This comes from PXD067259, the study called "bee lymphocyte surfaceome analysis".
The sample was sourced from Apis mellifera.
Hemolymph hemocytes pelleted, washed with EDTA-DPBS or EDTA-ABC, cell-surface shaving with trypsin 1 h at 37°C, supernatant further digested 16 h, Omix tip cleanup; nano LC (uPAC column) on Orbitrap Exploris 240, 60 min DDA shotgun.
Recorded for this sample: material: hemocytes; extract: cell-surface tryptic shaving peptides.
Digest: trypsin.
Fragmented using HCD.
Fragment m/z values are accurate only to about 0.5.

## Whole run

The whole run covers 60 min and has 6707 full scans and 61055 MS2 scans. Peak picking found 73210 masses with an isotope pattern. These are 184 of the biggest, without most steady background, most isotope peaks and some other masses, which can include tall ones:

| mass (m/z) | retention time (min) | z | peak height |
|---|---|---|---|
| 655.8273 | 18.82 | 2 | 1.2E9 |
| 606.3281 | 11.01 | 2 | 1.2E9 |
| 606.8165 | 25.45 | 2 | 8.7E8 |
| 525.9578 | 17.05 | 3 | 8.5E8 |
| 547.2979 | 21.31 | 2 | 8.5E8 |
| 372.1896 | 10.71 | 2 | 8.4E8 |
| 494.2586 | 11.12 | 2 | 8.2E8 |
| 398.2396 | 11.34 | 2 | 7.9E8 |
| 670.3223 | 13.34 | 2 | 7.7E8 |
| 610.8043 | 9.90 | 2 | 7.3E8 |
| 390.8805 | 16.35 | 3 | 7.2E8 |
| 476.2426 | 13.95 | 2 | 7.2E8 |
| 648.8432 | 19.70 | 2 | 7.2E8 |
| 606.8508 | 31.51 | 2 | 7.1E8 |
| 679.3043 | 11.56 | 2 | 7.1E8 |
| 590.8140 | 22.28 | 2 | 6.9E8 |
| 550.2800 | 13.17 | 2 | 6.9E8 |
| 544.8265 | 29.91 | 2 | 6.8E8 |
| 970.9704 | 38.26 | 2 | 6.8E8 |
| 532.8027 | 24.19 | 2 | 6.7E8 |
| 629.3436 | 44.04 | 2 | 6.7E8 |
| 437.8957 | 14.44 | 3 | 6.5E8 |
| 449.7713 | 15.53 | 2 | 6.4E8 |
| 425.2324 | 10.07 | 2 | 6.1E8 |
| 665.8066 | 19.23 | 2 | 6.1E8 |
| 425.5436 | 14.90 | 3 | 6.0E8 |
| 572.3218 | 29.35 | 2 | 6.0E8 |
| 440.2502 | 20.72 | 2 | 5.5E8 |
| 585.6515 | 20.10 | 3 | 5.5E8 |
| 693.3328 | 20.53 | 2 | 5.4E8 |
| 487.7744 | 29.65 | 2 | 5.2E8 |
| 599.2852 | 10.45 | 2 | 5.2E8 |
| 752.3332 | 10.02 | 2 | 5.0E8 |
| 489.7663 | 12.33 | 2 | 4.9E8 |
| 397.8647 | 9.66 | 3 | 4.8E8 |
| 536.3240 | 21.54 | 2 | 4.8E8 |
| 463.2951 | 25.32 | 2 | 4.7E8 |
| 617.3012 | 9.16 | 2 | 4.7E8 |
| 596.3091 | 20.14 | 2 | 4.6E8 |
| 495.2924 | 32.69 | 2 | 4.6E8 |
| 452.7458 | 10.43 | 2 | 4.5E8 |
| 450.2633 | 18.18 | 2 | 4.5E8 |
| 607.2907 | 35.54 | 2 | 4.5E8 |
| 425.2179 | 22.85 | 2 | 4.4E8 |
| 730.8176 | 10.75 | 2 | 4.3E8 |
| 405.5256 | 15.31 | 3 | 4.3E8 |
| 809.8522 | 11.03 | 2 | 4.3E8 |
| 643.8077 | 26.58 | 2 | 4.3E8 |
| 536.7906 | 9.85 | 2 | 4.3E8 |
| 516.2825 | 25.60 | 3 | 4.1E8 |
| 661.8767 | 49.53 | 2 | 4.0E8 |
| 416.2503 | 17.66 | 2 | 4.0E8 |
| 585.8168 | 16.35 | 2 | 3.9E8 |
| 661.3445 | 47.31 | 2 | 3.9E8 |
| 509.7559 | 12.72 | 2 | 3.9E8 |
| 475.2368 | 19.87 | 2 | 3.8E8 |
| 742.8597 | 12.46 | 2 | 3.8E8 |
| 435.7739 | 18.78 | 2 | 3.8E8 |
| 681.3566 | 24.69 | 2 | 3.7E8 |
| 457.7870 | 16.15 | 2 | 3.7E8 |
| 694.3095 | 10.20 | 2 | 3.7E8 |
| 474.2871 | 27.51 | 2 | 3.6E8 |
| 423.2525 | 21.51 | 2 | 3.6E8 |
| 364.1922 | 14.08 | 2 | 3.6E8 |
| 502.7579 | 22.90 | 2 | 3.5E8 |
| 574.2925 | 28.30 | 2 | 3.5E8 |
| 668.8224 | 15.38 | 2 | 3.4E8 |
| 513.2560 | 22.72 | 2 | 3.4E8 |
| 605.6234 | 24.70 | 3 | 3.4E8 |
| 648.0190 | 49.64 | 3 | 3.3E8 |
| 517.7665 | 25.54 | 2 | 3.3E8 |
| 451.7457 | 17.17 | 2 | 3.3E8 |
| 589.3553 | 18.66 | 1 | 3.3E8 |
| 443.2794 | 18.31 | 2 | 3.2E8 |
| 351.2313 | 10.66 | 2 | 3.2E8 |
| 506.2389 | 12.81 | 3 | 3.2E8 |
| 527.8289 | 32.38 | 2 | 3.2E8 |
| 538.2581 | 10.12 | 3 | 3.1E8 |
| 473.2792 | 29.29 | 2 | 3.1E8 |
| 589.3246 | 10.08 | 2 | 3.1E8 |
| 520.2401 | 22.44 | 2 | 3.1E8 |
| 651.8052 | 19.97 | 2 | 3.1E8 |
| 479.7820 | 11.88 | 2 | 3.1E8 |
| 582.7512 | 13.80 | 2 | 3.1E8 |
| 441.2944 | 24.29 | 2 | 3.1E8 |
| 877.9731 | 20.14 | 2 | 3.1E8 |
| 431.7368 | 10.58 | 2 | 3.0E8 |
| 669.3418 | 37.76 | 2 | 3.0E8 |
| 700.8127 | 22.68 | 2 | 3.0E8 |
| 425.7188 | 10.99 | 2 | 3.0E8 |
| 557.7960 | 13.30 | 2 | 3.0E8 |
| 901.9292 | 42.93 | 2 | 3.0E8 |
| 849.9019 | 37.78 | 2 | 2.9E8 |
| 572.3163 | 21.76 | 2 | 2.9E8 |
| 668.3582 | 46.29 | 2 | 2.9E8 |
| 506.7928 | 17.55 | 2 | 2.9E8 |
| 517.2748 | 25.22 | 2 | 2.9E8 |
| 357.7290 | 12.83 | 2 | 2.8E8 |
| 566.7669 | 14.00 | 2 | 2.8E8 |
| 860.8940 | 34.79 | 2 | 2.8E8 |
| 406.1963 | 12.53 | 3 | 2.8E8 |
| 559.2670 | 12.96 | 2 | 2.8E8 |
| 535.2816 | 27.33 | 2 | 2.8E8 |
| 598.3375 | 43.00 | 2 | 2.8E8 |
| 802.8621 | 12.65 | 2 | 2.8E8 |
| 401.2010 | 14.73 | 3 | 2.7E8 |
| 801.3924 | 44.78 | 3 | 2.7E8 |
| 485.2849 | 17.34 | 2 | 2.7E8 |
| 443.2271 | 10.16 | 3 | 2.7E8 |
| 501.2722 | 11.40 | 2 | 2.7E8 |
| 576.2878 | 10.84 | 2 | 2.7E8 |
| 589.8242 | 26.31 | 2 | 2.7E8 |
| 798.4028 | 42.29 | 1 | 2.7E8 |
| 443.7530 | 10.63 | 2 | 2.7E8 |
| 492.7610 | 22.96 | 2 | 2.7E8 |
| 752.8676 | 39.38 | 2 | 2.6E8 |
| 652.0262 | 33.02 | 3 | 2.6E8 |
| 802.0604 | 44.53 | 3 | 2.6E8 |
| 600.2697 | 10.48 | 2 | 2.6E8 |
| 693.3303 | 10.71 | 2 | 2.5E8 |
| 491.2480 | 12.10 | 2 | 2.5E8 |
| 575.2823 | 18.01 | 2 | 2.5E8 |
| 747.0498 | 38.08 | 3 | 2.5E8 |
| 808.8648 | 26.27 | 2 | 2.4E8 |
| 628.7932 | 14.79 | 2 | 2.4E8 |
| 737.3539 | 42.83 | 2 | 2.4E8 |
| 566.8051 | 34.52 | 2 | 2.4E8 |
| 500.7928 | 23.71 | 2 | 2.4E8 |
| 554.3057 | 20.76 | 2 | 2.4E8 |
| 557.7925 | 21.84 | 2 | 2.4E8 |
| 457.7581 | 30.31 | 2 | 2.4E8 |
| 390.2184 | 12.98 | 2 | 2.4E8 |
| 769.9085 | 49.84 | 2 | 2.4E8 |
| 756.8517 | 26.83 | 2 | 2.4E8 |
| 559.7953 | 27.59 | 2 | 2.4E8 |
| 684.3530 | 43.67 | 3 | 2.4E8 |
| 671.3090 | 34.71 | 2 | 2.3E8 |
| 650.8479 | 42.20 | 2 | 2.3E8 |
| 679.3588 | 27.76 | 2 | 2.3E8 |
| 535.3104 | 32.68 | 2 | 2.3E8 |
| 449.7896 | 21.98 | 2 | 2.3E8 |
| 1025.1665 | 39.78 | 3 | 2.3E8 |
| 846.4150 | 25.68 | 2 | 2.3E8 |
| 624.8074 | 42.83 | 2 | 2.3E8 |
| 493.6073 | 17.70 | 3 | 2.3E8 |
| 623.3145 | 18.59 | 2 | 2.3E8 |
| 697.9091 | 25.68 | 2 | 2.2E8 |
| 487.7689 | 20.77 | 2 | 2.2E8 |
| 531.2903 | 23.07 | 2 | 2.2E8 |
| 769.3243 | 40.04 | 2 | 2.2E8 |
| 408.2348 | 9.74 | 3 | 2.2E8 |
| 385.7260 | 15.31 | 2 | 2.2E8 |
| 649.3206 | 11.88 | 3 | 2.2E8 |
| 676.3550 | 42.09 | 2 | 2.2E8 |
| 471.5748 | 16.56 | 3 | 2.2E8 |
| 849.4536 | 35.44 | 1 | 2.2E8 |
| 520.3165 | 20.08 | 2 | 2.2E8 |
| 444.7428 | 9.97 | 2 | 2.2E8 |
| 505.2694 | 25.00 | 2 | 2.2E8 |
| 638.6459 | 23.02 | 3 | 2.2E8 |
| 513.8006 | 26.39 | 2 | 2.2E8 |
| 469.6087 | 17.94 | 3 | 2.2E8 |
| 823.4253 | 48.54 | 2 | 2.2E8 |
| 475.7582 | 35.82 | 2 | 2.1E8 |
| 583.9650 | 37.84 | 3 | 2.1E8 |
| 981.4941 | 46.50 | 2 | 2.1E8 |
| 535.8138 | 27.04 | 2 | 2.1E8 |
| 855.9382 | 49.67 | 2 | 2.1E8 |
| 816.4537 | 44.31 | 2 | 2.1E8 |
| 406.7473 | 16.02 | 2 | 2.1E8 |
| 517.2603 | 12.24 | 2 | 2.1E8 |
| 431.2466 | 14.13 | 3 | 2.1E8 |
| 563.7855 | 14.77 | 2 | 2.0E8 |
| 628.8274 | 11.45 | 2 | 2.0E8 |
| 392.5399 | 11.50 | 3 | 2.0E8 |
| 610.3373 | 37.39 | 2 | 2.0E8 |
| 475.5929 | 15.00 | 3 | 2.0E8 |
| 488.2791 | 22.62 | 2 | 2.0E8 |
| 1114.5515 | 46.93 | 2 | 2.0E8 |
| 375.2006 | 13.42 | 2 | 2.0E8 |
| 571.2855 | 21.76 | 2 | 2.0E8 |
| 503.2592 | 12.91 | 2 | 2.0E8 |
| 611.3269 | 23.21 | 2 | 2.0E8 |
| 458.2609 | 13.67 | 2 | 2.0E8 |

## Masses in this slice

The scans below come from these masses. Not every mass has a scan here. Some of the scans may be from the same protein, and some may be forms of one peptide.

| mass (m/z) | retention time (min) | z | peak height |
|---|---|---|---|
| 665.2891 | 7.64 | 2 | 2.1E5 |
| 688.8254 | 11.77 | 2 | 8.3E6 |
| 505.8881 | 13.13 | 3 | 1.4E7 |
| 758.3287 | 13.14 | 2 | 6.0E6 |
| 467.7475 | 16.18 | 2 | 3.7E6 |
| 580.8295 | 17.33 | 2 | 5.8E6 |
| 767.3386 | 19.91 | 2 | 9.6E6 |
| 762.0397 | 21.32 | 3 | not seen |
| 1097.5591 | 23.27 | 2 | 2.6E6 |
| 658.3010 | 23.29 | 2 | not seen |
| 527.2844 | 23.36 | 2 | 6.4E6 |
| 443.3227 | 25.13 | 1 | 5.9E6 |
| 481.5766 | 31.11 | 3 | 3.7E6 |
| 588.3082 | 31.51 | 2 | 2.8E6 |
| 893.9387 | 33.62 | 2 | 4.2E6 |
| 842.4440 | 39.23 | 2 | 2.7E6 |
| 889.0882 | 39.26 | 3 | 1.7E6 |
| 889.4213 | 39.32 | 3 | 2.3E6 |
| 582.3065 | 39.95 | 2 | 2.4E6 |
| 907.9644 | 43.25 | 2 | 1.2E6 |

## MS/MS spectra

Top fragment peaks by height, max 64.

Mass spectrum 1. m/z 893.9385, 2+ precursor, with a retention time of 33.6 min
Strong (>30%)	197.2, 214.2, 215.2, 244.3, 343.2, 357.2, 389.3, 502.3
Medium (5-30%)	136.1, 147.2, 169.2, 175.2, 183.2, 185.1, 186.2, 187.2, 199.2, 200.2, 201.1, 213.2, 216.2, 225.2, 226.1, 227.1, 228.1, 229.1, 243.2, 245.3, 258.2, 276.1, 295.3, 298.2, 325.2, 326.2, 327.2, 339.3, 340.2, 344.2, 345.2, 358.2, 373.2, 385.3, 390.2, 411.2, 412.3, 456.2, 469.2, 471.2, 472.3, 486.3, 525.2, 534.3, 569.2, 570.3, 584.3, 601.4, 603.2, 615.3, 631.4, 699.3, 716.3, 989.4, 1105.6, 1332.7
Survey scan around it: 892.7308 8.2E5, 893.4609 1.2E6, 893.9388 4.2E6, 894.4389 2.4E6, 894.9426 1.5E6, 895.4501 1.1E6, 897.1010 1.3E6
Fragment assignments:
y1 147.2
b2-NH3 197.2
b2 214.2
y2-H2O 258.2
y2 276.1
b3-H2O 325.2
b3-NH3 326.2
b3 343.2
y3 389.3
b4 456.2
y4 502.3
b5 570.3
y5 631.4
y8 989.4
Rank 1: VNELNLDDNEELLEK
Assignment confidence: very strong, 99%
From: Signal recognition particle 54 kDa protein (552114, A0A7M7R8C3)

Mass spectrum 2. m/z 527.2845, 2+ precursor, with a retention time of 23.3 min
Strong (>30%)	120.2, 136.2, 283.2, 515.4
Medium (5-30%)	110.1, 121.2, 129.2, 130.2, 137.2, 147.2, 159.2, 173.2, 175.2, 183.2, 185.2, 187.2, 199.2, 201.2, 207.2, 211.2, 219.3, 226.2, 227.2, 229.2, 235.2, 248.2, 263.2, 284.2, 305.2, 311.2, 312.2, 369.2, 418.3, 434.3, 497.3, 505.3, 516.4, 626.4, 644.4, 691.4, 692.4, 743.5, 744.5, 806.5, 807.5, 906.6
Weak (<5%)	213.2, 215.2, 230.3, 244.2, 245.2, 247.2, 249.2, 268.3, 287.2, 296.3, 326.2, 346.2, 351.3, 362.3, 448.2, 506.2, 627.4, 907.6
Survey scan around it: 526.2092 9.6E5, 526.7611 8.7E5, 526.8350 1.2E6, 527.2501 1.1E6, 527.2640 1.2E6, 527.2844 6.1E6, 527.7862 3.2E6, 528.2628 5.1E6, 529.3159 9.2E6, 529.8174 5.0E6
Fragment assignments:
y1-H2O 129.2
immonium Y 136.2
y1 147.2
y2 248.2
a2 283.2
y3-H2O 287.2
y3 305.2
b2 311.2
y4 418.3
y5-H2O 497.3
y5 515.4
y5 iso1 516.4
y6-H2O 626.4
y6 644.4
y7 743.5
y7 iso1 744.5
b7 806.5
b7 iso1 807.5
y8 906.6
b8 907.6
Rank 1: FYVEPIGTK
Assignment confidence: very strong, 99%
From: Phosphatidylinositol-3-phosphatase SAC1 (411013, A0A7M7IFM9)

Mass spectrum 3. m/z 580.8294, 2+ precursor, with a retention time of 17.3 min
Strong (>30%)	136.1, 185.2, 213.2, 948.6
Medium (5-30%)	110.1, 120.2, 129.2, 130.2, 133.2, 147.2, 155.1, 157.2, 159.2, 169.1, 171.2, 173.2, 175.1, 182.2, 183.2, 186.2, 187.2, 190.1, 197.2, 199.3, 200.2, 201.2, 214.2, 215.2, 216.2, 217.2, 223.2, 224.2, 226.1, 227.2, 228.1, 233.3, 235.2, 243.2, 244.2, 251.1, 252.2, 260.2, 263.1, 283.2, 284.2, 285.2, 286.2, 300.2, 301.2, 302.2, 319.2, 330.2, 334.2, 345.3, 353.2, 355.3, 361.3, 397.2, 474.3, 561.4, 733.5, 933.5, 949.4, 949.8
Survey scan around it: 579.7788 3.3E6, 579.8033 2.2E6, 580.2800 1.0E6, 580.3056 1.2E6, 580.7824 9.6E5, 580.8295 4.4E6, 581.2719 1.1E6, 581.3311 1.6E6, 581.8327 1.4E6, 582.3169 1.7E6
Fragment assignments:
y1-H2O 129.2
y1 147.2
a2 185.2
b2 213.2
y2-NH3 243.2
y2 260.2
b3 300.2
y3 361.3
y4 474.3
y5 561.4
y7 733.5
y9 948.6
y9 iso1 949.4
Rank 1: LVSQGDSITIK
Assignment confidence: very strong, 99%
From: NECAP-like protein CG9132 isoform X1 (409531, A0A7M7R789)

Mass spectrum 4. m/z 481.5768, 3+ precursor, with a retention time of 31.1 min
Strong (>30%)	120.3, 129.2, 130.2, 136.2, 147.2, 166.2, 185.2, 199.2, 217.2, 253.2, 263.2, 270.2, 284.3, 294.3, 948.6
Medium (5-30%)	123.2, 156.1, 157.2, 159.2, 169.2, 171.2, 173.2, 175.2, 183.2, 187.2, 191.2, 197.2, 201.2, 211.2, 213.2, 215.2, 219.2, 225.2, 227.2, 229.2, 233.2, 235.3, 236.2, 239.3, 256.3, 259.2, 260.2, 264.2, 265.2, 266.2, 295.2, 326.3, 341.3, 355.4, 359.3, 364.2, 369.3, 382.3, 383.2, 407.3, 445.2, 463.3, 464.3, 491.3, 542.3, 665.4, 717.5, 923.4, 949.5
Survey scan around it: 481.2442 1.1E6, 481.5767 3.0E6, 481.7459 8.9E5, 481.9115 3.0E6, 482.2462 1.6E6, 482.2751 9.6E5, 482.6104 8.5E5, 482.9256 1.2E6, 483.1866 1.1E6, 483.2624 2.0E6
Fragment assignments:
immonium F 120.3
y1-H2O 129.2
y1 147.2
a2 215.2
b2-H2O 225.2
y2 294.3
y3 407.3
y5 or y11^2 665.4
y8 948.6
y8 iso1 949.5
Rank 1: IEDHPSVEELFK
Assignment confidence: very strong, 99%
From: Phosphatidylinositol-3-phosphatase SAC1 (411013, A0A7M7IFM9)

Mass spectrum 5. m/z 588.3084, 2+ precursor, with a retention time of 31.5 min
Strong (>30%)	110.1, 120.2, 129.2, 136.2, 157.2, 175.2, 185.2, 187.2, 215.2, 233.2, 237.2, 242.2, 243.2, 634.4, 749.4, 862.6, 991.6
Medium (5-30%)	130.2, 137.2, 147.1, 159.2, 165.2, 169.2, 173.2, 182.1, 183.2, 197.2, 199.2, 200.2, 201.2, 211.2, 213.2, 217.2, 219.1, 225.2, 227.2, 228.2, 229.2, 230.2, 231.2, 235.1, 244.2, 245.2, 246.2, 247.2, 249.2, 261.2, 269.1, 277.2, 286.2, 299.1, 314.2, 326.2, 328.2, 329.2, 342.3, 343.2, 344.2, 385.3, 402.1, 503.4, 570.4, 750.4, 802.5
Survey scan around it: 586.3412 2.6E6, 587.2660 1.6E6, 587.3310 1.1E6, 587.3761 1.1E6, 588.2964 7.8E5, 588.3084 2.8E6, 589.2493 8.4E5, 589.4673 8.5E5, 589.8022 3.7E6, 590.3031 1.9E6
Fragment assignments:
a2 157.2
y1 175.2
b2 185.2
a3 or y2-NH3 286.2
b3 314.2
y4 503.4
y5 634.4
y6 749.4
y6 iso1 750.4
y7 862.6
y8 991.6
Rank 1: ALEIDMSLQR
Assignment confidence: very strong, 99%
From: DnaJ homolog subfamily C member 3 (LOC413441, A0A7M7LPI2)

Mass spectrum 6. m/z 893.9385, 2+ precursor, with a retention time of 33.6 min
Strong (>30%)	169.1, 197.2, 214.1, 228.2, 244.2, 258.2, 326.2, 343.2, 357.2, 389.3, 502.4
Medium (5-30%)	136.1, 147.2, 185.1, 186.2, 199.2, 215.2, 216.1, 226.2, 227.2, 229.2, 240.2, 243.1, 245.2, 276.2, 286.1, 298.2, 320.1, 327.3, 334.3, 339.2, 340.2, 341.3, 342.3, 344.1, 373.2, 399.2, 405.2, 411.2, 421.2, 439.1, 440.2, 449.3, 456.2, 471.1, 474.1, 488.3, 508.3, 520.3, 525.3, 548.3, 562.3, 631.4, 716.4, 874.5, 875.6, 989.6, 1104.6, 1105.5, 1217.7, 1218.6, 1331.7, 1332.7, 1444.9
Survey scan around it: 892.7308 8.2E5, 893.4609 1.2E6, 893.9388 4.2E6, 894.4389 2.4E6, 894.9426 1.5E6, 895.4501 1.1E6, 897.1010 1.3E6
The same precursor as scan 1 and at about the same time. The peaks in common include that scan's b3, b4, y1, y2, y3, y4, y5 and y8.
Fragment assignments:
y1 147.2
a2 186.2
b2-NH3 197.2
b2 214.1
y2-H2O 258.2
y2 276.2
b3-NH3 326.2
b3 343.2
y3 389.3
b4 456.2
y4 502.4
y5 631.4
y7 874.5
y7 iso1 875.6
y8 989.6
y9 1104.6
y9 iso1 1105.5
y10 1217.7
y10 iso1 1218.6
y11 1331.7
y11 iso1 1332.7
y12 1444.9
Rank 1: VNELNLDDNEELLEK
Assignment confidence: very strong, 99%
From: Signal recognition particle 54 kDa protein (552114, A0A7M7R8C3)

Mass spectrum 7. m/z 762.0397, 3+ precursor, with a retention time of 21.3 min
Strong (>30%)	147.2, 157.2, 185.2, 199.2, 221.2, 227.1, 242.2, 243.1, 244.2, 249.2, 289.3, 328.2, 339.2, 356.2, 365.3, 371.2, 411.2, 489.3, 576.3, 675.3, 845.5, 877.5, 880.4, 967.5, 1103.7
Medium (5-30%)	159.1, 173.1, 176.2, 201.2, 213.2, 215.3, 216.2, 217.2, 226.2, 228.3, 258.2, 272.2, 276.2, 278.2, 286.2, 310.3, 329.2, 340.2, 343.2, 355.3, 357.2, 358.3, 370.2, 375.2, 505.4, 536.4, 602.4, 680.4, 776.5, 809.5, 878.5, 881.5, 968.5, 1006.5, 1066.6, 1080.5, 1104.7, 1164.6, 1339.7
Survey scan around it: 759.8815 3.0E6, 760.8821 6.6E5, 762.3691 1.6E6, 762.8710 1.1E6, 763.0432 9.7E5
Fragment assignments:
y1-H2O 157.2
a2 or y2-NH3 215.3
b2 243.1
a3 or y3-NH3 272.2
y3 289.3
y5 505.4
b5 536.4
y6 576.3
y7 675.3
y8 776.5
y9 877.5
y9 iso1 878.5
b9 967.5
b9 iso1 968.5
y10 1006.5
b10 1080.5
y11 1103.7
y11 iso1 1104.7
Rank 1: LEGVHNSTEITPETTVATDGGR
Assignment confidence: very strong, 99%
From: SEC23-interacting protein isoform X1 (LOC408607, A0A7M7GK08)

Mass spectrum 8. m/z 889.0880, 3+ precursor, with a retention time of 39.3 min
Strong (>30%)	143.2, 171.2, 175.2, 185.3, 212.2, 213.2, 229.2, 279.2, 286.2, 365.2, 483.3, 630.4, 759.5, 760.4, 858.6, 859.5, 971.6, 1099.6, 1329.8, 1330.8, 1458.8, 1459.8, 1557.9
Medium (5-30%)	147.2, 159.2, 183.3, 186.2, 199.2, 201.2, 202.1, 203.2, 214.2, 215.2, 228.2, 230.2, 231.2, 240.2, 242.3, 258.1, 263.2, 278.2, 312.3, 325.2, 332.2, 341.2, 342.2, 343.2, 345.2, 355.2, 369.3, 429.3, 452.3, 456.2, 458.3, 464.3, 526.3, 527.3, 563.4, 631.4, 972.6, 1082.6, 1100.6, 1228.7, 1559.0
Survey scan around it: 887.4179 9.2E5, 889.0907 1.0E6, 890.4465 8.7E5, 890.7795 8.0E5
Fragment assignments:
a2 143.2
b2 171.2
y1 175.2
y3^2 185.3
y4^2 242.3
b3 286.2
y2 312.3
a4 345.2
b4-H2O 355.2
y3 369.3
b5-H2O 456.2
y4 483.3
y5 630.4
y5 iso1 631.4
y6 759.5
y6 iso1 760.4
y7 858.6
y7 iso1 859.5
y8 971.6
y8 iso1 972.6
y9-NH3 1082.6
y9 1099.6
y9 iso1 1100.6
y10 1228.7
y11 1329.8
y11 iso1 1330.8
y12 1458.8
y12 iso1 1459.8
y13 1557.9
y13 iso1 1559.0
Rank 1: GIDSTGNVSNYVETEQLVEFNGHR
Assignment confidence: very strong, 99%
From: Phosphatidylinositol-3-phosphatase SAC1 (411013, A0A7M7IFM9)

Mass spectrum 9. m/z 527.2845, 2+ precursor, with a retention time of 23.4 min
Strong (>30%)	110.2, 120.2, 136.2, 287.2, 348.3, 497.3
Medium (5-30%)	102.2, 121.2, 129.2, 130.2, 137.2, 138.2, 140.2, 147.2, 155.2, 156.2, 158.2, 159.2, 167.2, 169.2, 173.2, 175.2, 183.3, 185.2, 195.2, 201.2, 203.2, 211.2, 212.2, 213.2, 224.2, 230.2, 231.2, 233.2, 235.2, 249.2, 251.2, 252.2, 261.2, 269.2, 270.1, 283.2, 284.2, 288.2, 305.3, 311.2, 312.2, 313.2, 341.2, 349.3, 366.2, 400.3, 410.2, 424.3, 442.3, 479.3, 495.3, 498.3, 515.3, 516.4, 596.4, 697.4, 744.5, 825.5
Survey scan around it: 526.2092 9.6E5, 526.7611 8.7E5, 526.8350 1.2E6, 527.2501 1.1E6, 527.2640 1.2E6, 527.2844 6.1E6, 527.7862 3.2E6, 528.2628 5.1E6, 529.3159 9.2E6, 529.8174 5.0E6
The same precursor as scan 2 and at about the same time. The peaks in common include that scan's b2, y1, y3 and y5.
Fragment assignments:
y1-H2O 129.2
immonium Y 136.2
y1 147.2
y2-H2O 230.2
a2 283.2
y3-H2O 287.2
y3 305.3
b2 311.2
y4-H2O 400.3
b3 410.2
y5 515.3
Rank 1: FYVEPIGTK
Assignment confidence: strong, 90%
From: Phosphatidylinositol-3-phosphatase SAC1 (411013, A0A7M7IFM9)

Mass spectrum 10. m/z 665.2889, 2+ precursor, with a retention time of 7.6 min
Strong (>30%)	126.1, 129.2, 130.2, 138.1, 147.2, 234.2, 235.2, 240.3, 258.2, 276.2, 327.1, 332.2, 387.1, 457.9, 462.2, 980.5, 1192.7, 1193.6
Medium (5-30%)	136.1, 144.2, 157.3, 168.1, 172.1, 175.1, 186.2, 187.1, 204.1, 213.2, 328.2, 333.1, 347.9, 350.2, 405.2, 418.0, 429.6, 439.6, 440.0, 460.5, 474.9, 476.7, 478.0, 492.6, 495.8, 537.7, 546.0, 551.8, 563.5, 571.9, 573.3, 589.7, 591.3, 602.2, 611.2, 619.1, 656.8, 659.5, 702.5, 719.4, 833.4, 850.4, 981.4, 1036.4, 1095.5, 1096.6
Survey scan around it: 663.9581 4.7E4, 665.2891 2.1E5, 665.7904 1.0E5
Fragment assignments:
y1-H2O 129.2
y1 147.2
b2 235.2
y2-H2O 258.2
y2 276.2
b3-H2O 332.2
b3 350.2
y3 405.2
y4 462.2
y5-H2O 573.3
y5 591.3
b5 611.2
y6 719.4
b7-H2O 850.4
y8 980.5
y8 iso1 981.4
b9-H2O 1036.4
y9 1095.5
y10 1192.7
y10 iso1 1193.6
Rank 1: HPDNFQEGEEK
Assignment confidence: very strong, 99%
From: DnaJ homolog subfamily C member 3 (LOC413441, A0A7M7LPI2)

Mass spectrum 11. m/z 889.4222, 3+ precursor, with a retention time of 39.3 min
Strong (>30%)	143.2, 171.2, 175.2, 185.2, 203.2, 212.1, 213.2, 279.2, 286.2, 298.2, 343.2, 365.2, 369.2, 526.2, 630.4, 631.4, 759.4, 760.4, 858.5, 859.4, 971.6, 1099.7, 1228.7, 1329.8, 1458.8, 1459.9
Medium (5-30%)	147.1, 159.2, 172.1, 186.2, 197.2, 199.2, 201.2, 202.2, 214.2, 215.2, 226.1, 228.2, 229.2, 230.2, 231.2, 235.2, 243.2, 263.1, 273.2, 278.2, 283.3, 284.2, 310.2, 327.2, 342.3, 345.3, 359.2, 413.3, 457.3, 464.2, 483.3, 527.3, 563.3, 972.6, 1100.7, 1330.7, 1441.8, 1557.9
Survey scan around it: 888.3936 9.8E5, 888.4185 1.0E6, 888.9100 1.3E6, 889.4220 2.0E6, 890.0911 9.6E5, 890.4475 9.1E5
Fragment assignments:
a2 143.2
b2 171.2
y1 175.2
y3^2 185.2
b3 286.2
a4 345.3
y3 369.2
y4 483.3
y5 630.4
y5 iso1 631.4
y6 759.4
y6 iso1 760.4
y7 858.5
y7 iso1 859.4
y8 971.6
y8 iso1 972.6
y9 1099.7
y9 iso1 1100.7
y10 1228.7
y11 1329.8
y11 iso1 1330.7
y12 1458.8
y12 iso1 1459.9
y13 1557.9
Rank 1: GIDSTGNVSNYVETEQLVEFNGHR picked at isotope +1
Assignment confidence: very strong, 99%
From: Phosphatidylinositol-3-phosphatase SAC1 (411013, A0A7M7IFM9)

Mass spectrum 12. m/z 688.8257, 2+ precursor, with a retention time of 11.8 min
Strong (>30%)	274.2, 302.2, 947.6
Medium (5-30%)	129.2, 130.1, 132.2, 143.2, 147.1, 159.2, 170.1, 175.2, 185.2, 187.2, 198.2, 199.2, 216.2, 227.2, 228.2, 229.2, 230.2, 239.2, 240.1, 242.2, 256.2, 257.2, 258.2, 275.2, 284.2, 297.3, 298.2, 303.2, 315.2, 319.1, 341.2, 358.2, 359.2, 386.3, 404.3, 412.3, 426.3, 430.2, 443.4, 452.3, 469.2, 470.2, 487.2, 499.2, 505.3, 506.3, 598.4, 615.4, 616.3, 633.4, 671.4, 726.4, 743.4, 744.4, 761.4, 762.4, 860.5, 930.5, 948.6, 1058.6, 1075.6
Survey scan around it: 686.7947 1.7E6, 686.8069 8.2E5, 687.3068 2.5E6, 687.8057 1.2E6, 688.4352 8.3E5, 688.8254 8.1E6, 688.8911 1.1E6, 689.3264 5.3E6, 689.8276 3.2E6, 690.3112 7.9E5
Fragment assignments:
y1-H2O 129.2
y1 147.1
immonium W 159.2
b2-H2O 297.3
b2-NH3 298.2
b2 315.2
b3-H2O 412.3
b3 430.2
b5-H2O 598.4
y5-NH3 615.4
b5 616.3
y6-H2O 743.4
y6-NH3 744.4
y6 761.4
y6 iso1 762.4
b7 860.5
y8-NH3 930.5
y8 947.6
y8 iso1 948.6
Rank 1: KWDADEDVDRK
Assignment confidence: very strong, 99%
From: Glucose-induced degradation protein 4 homolog (LOC102655030, A0A7M7MQJ4)

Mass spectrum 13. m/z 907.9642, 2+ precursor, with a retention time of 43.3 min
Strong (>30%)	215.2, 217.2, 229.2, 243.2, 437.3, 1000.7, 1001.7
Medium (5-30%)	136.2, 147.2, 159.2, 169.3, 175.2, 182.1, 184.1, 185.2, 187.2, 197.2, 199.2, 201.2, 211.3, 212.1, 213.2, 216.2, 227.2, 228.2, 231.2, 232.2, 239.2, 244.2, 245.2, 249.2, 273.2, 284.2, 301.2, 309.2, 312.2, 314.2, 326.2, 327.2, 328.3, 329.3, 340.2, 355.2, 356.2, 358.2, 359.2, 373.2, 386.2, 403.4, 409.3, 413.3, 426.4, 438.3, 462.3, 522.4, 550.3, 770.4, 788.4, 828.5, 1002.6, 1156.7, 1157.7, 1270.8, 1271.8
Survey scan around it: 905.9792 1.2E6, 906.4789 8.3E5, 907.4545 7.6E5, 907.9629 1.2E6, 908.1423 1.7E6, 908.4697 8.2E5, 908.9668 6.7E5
Fragment assignments:
immonium W 159.2
y1 175.2
y2-NH3 215.2
a2 217.2
b2-H2O 227.2
b2 245.2
b3 359.2
y4 462.3
y9 1000.7
y9 iso1 1001.7
y11 1156.7
y12 1270.8
y12 iso1 1271.8
Rank 1: MLNWNGVPTQVITEGR
Assignment confidence: very strong, 99%
From: Lipid droplet-associated hydrolase (LOC413311, A0A7M7LPW2)

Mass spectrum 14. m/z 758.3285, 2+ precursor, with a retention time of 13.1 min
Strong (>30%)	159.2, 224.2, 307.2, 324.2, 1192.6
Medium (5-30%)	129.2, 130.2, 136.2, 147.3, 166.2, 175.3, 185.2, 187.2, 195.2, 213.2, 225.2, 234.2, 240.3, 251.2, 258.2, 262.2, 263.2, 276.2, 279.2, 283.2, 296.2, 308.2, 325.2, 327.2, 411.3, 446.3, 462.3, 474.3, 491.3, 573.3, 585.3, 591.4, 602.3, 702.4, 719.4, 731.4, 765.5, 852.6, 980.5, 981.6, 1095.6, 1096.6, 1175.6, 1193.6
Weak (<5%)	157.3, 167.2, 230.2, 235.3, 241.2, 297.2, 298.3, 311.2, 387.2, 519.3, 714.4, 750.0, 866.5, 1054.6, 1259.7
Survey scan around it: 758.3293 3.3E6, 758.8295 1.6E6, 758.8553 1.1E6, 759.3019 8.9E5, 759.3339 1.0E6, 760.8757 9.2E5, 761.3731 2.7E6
Relative to scan 10, the neutral mass is about 186.08 Da heavier. Recurring here: scan 10's y1, y2, y4, y5, y6, y8, y9 and y10.
Fragment assignments:
y1-H2O 129.2
y1 147.3
y2-H2O 258.2
y2 276.2
a2 296.2
b2 324.2
y3-H2O 387.2
y4 462.3
y5-H2O 573.3
y5 591.4
y6-NH3 702.4
y6 719.4
y7 866.5
y8 980.5
b8 1054.6
y9 1095.6
y10-NH3 1175.6
y10 1192.6
y10 iso1 1193.6
Rank 1: WHPDNFQEGEEK
Assignment confidence: very strong, 99%
From: DnaJ homolog subfamily C member 3 (LOC413441, A0A7M7LPI2)

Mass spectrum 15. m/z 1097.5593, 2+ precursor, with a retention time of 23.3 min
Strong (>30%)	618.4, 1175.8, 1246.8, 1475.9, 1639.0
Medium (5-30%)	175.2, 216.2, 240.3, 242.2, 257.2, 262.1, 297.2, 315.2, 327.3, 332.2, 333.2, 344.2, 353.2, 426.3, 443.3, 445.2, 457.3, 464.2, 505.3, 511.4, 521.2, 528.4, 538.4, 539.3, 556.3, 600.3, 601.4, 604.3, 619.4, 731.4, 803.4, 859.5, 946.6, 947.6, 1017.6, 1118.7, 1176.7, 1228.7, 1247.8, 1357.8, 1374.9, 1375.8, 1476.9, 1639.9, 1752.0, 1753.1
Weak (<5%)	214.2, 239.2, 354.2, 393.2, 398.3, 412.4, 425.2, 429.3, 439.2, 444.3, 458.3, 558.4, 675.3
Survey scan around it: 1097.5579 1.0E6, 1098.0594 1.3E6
Fragment assignments:
y1 175.2
b3-H2O 297.2
b3 315.2
b4-NH3 426.3
b4 443.3
b4 iso1 444.3
a5 528.4
b5-H2O 538.4
b5 556.3
y6-NH3 601.4
y6 618.4
y6 iso1 619.4
y7 731.4
b7-NH3 803.4
y8 859.5
y9 946.6
y9 iso1 947.6
y10 1017.6
y11 1118.7
y12 1175.8
y12 iso1 1176.7
y13-H2O 1228.7
y13 1246.8
y13 iso1 1247.8
y14-NH3 1357.8
y14 1374.9
y14 iso1 1375.8
y15 1475.9
y15 iso1 1476.9
y16 1639.0
y16 iso1 1639.9
y17 1752.0
y17 iso1 1753.1
Rank 1: VSQQIYTQAGTASQIPSTASR
Assignment confidence: very strong, 99%
From: Phosphatidylinositol-3-phosphatase SAC1 (411013, A0A7M7IFM9)

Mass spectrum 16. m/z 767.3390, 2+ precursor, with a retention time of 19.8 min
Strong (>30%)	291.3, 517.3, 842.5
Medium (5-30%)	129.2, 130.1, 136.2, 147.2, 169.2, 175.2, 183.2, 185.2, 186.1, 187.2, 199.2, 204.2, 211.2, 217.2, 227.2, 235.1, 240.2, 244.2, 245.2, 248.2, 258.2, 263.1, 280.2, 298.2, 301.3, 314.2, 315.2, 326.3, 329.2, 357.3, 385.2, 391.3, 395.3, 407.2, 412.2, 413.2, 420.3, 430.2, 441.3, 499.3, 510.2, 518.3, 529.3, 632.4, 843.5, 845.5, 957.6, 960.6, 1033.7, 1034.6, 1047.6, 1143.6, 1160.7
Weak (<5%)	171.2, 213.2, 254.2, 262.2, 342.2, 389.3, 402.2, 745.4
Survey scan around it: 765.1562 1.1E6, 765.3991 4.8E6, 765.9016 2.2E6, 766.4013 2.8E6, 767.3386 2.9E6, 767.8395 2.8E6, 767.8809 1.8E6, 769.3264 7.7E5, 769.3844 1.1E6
Fragment assignments:
y1-H2O 129.2
y1 147.2
y2-H2O 186.1
y2-NH3 187.2
y2 204.2
a2 235.1
b2 263.1
y3 291.3
b3 391.3
y4-H2O 402.2
b4-H2O 430.2
y5-H2O 499.3
y5 517.3
y5 iso1 518.3
y6 632.4
y7 745.4
y8 842.5
y8 iso1 843.5
y9 957.6
y11 1143.6
Rank 1: FDQGEDPLDPESGK
Assignment confidence: very strong, 99%
From: DnaJ homolog subfamily C member 3 (LOC413441, A0A7M7LPI2)

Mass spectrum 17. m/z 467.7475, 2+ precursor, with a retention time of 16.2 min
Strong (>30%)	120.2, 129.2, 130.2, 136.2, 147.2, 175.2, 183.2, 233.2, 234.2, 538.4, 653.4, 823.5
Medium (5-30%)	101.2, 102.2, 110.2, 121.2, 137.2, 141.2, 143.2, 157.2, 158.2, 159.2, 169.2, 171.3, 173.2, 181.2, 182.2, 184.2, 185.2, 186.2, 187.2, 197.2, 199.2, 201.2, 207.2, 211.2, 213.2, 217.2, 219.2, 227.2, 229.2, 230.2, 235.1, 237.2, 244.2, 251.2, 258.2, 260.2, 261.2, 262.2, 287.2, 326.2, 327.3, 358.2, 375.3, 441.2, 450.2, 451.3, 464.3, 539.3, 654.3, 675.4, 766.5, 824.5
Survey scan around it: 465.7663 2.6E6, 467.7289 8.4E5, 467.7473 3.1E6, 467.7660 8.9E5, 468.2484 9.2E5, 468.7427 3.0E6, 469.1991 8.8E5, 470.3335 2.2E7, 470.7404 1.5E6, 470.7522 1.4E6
Fragment assignments: no ion series assigned
Rank 1: no reliable match

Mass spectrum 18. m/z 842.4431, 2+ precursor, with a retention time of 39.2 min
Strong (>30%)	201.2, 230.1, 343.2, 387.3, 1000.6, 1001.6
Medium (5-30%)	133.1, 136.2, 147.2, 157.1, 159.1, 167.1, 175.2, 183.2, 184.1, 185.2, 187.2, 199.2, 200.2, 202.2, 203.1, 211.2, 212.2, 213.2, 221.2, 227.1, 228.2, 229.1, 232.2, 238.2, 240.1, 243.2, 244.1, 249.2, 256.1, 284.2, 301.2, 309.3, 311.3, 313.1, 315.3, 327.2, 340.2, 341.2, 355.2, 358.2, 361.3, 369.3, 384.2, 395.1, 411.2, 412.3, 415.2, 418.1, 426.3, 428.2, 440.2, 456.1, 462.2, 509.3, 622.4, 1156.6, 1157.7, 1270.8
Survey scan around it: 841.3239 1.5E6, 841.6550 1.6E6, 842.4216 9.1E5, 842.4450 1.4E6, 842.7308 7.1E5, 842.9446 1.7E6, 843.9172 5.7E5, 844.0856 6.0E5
Against scan 13, the neutral mass is about 131.04 Da lighter. The peaks in common include scan 13's y1, y4, y9, y11 and y12. Shifted by that mass: scan 13's b3 to 228.2 (b2 here).
Fragment assignments:
y1-H2O 157.1
immonium W 159.1
y1 175.2
b2-NH3 211.2
b2 228.2
y2 232.2
y3-H2O 343.2
y3 361.3
y4 462.2
y9 1000.6
y9 iso1 1001.6
y11 1156.6
y11 iso1 1157.7
y12 1270.8
Rank 1: LNWNGVPTQVITEGR
Assignment confidence: very strong, 99%
From: Lipid droplet-associated hydrolase (LOC413311, A0A7M7LPW2)

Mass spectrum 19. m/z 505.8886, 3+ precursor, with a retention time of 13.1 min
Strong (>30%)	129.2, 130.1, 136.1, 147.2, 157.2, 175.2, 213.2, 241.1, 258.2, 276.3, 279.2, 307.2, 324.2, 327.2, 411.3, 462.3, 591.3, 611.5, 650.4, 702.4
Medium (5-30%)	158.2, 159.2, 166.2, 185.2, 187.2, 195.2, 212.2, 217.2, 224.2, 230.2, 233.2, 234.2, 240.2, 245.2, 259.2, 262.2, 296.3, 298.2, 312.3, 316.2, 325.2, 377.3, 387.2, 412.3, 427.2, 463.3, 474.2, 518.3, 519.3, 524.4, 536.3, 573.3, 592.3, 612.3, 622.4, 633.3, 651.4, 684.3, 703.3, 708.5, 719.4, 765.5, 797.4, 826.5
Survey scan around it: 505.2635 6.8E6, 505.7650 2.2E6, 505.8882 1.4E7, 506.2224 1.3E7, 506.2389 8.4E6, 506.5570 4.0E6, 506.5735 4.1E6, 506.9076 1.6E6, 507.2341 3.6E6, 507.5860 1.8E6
The same neutral mass as scan 14, at another charge and at about the same time. Shared peaks include scan 14's b2, y1, y2, y4, y5 and y6.
Fragment assignments:
y1-H2O 129.2
y1 147.2
immonium W 159.2
y2 276.3
a2 or y5^2 296.3
b2 324.2
y3-H2O 387.2
y4 462.3
b4-H2O 518.3
b4 536.3
y5-H2O 573.3
y5 591.3
y5 iso1 592.3
a5 622.4
b5-NH3 633.3
b5 650.4
b5 iso1 651.4
y6 719.4
b6 797.4
Rank 1: WHPDNFQEGEEK
Assignment confidence: very strong, 99%
From: DnaJ homolog subfamily C member 3 (LOC413441, A0A7M7LPI2)

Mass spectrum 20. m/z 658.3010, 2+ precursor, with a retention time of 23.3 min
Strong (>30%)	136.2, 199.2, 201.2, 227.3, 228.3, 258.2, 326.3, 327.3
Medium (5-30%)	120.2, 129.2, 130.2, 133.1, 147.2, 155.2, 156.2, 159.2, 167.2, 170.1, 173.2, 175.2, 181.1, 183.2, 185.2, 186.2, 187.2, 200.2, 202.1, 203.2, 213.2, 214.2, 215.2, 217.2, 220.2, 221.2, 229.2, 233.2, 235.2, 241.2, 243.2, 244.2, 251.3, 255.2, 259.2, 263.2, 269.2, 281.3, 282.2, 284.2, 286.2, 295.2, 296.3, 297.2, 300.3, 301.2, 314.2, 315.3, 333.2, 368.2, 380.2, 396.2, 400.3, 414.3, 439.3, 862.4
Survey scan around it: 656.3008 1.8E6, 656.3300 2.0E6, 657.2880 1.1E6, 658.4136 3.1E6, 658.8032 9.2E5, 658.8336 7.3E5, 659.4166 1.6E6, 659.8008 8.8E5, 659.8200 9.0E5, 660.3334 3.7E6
Fragment assignments:
immonium F 120.2
immonium Y 136.2
y1 147.2
a2 258.2
b2 286.2
Rank 1: WVEEGFSNYGK
Assignment confidence: strong, 90%
From: Lipid droplet-associated hydrolase (LOC413311, A0A7M7LPW2)

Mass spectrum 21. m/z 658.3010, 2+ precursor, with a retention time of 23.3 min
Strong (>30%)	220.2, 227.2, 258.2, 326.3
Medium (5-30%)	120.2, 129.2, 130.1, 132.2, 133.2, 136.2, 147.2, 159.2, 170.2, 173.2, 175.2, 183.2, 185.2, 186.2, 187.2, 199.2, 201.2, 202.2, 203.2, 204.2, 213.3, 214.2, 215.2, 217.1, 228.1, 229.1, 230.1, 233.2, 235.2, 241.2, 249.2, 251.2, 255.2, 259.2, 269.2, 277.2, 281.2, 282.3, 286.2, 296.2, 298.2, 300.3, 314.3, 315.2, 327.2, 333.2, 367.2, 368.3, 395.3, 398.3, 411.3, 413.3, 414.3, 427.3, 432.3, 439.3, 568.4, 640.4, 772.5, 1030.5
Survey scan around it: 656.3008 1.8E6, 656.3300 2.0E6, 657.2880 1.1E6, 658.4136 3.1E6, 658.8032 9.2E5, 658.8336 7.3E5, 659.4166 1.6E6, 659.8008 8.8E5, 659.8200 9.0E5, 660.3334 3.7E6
Fragment assignments:
immonium F 120.2
y1-H2O 129.2
y1-NH3 130.1
immonium Y 136.2
y1 147.2
a2 258.2
b2 286.2
y3 367.2
y5 568.4
y7 772.5
y9 1030.5
Rank 1: WVEEGFSNYGK
Assignment confidence: very strong, 99%
From: Lipid droplet-associated hydrolase (LOC413311, A0A7M7LPW2)

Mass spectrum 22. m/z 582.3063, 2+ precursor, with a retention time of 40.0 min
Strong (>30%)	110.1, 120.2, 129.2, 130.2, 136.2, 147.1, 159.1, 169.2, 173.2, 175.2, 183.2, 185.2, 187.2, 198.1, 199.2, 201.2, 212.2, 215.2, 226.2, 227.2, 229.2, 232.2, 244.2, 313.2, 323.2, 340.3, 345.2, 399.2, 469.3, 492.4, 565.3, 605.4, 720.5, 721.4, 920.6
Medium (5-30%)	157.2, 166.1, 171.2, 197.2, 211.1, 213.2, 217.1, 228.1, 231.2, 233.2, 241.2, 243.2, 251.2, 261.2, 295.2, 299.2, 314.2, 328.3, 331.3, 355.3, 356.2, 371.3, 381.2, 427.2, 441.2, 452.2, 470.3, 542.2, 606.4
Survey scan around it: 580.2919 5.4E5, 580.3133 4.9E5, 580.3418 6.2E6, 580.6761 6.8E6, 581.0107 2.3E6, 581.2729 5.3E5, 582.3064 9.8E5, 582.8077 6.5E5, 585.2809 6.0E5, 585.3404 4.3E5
Fragment assignments:
immonium F 120.2
y1-H2O 157.2
y1 175.2
b2-H2O 226.2
b2-NH3 227.2
y2 232.2
b2 244.2
b3-H2O 313.2
y3-NH3 328.3
b3 331.3
y3 345.2
b4-NH3 427.2
y4 492.4
b5-NH3 542.2
y5 605.4
y5 iso1 606.4
y6 720.5
y6 iso1 721.4
y8 920.6
Rank 1: QDSLDLFLGR
Assignment confidence: very strong, 99%
From: Phosphatidylinositol-3-phosphatase SAC1 (411013, A0A7M7IFM9)

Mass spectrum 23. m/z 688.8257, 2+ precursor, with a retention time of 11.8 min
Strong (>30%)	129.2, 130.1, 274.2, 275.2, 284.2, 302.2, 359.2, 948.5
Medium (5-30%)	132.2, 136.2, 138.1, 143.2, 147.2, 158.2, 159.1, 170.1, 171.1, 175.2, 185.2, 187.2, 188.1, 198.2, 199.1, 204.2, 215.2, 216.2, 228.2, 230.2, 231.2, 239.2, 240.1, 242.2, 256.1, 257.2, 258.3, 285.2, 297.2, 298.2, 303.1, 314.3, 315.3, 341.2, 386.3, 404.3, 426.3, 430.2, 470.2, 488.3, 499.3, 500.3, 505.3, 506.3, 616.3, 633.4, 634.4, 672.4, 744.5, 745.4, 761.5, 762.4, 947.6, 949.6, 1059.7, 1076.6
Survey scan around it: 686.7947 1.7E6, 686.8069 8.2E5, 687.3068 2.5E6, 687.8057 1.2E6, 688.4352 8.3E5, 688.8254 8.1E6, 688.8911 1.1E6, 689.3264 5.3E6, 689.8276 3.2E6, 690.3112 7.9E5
The same precursor as scan 12 and at about the same time. Shared peaks include that scan's b2, b3, b5, y1, y6 and y8.
Fragment assignments:
y1-H2O 129.2
y1 147.2
immonium W 159.1
b2-H2O 297.2
b2-NH3 298.2
b2 315.3
b3 430.2
b5 616.3
y6-NH3 744.5
y6 761.5
y8 947.6
Rank 1: KWDADEDVDRK
Assignment confidence: very strong, 98%
From: Glucose-induced degradation protein 4 homolog (LOC102655030, A0A7M7MQJ4)

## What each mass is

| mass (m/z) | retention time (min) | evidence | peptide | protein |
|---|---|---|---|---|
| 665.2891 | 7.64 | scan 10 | HPDNFQEGEEK | DnaJ homolog subfamily C member 3 (A0A7M7LPI2) |
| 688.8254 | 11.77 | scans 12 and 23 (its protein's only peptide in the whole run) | KWDADEDVDRK | Glucose-induced degradation protein 4 homolog (A0A7M7MQJ4) (rests on one peptide) |
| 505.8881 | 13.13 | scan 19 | WHPDNFQEGEEK | DnaJ homolog subfamily C member 3 (A0A7M7LPI2) |
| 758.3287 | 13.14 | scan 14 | WHPDNFQEGEEK | DnaJ homolog subfamily C member 3 (A0A7M7LPI2) |
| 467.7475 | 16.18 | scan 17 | unassigned | - |
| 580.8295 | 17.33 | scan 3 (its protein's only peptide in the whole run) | LVSQGDSITIK | NECAP-like protein CG9132 isoform X1 (A0A7M7R789) (rests on one peptide) |
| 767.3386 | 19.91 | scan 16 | FDQGEDPLDPESGK | DnaJ homolog subfamily C member 3 (A0A7M7LPI2) |
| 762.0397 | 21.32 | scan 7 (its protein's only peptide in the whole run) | LEGVHNSTEITPETTVATDGGR | SEC23-interacting protein isoform X1 (A0A7M7GK08) (rests on one peptide) |
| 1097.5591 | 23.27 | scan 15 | VSQQIYTQAGTASQIPSTASR | Phosphatidylinositol-3-phosphatase SAC1 (A0A7M7IFM9) |
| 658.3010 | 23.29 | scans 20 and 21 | WVEEGFSNYGK | Lipid droplet-associated hydrolase (A0A7M7LPW2) |
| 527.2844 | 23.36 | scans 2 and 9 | FYVEPIGTK | Phosphatidylinositol-3-phosphatase SAC1 (A0A7M7IFM9) |
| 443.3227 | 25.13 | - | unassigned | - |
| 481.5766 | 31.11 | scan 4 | IEDHPSVEELFK | Phosphatidylinositol-3-phosphatase SAC1 (A0A7M7IFM9) |
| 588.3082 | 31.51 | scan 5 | ALEIDMSLQR | DnaJ homolog subfamily C member 3 (A0A7M7LPI2) |
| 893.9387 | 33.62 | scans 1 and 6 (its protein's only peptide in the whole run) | VNELNLDDNEELLEK | Signal recognition particle 54 kDa protein (A0A7M7R8C3) (rests on one peptide) |
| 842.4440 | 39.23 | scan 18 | LNWNGVPTQVITEGR | Lipid droplet-associated hydrolase (A0A7M7LPW2) |
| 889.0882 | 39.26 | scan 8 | GIDSTGNVSNYVETEQLVEFNGHR | Phosphatidylinositol-3-phosphatase SAC1 (A0A7M7IFM9) |
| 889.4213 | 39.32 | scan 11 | GIDSTGNVSNYVETEQLVEFNGHR picked at isotope +1 | Phosphatidylinositol-3-phosphatase SAC1 (A0A7M7IFM9) |
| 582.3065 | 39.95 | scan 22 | QDSLDLFLGR | Phosphatidylinositol-3-phosphatase SAC1 (A0A7M7IFM9) |
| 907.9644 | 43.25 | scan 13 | MLNWNGVPTQVITEGR | Lipid droplet-associated hydrolase (A0A7M7LPW2) |

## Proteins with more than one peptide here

- Scans 2, 4, 8, 9, 11, 15 and 22: 5 peptides of Phosphatidylinositol-3-phosphatase SAC1 (411013, A0A7M7IFM9). These scans cover residues 20-28, 36-56, 230-253, 424-435 and 492-501 of its 584 residues.
- Scans 5, 10, 14, 16 and 19: 4 peptides of DnaJ homolog subfamily C member 3 (LOC413441, A0A7M7LPI2). These scans cover residues 351-360, 406-417 and 443-456 of its 482 residues.
- Scans 13, 18, 20 and 21: 3 peptides of Lipid droplet-associated hydrolase (LOC413311, A0A7M7LPW2). These scans cover residues 5-31 of its 309 residues.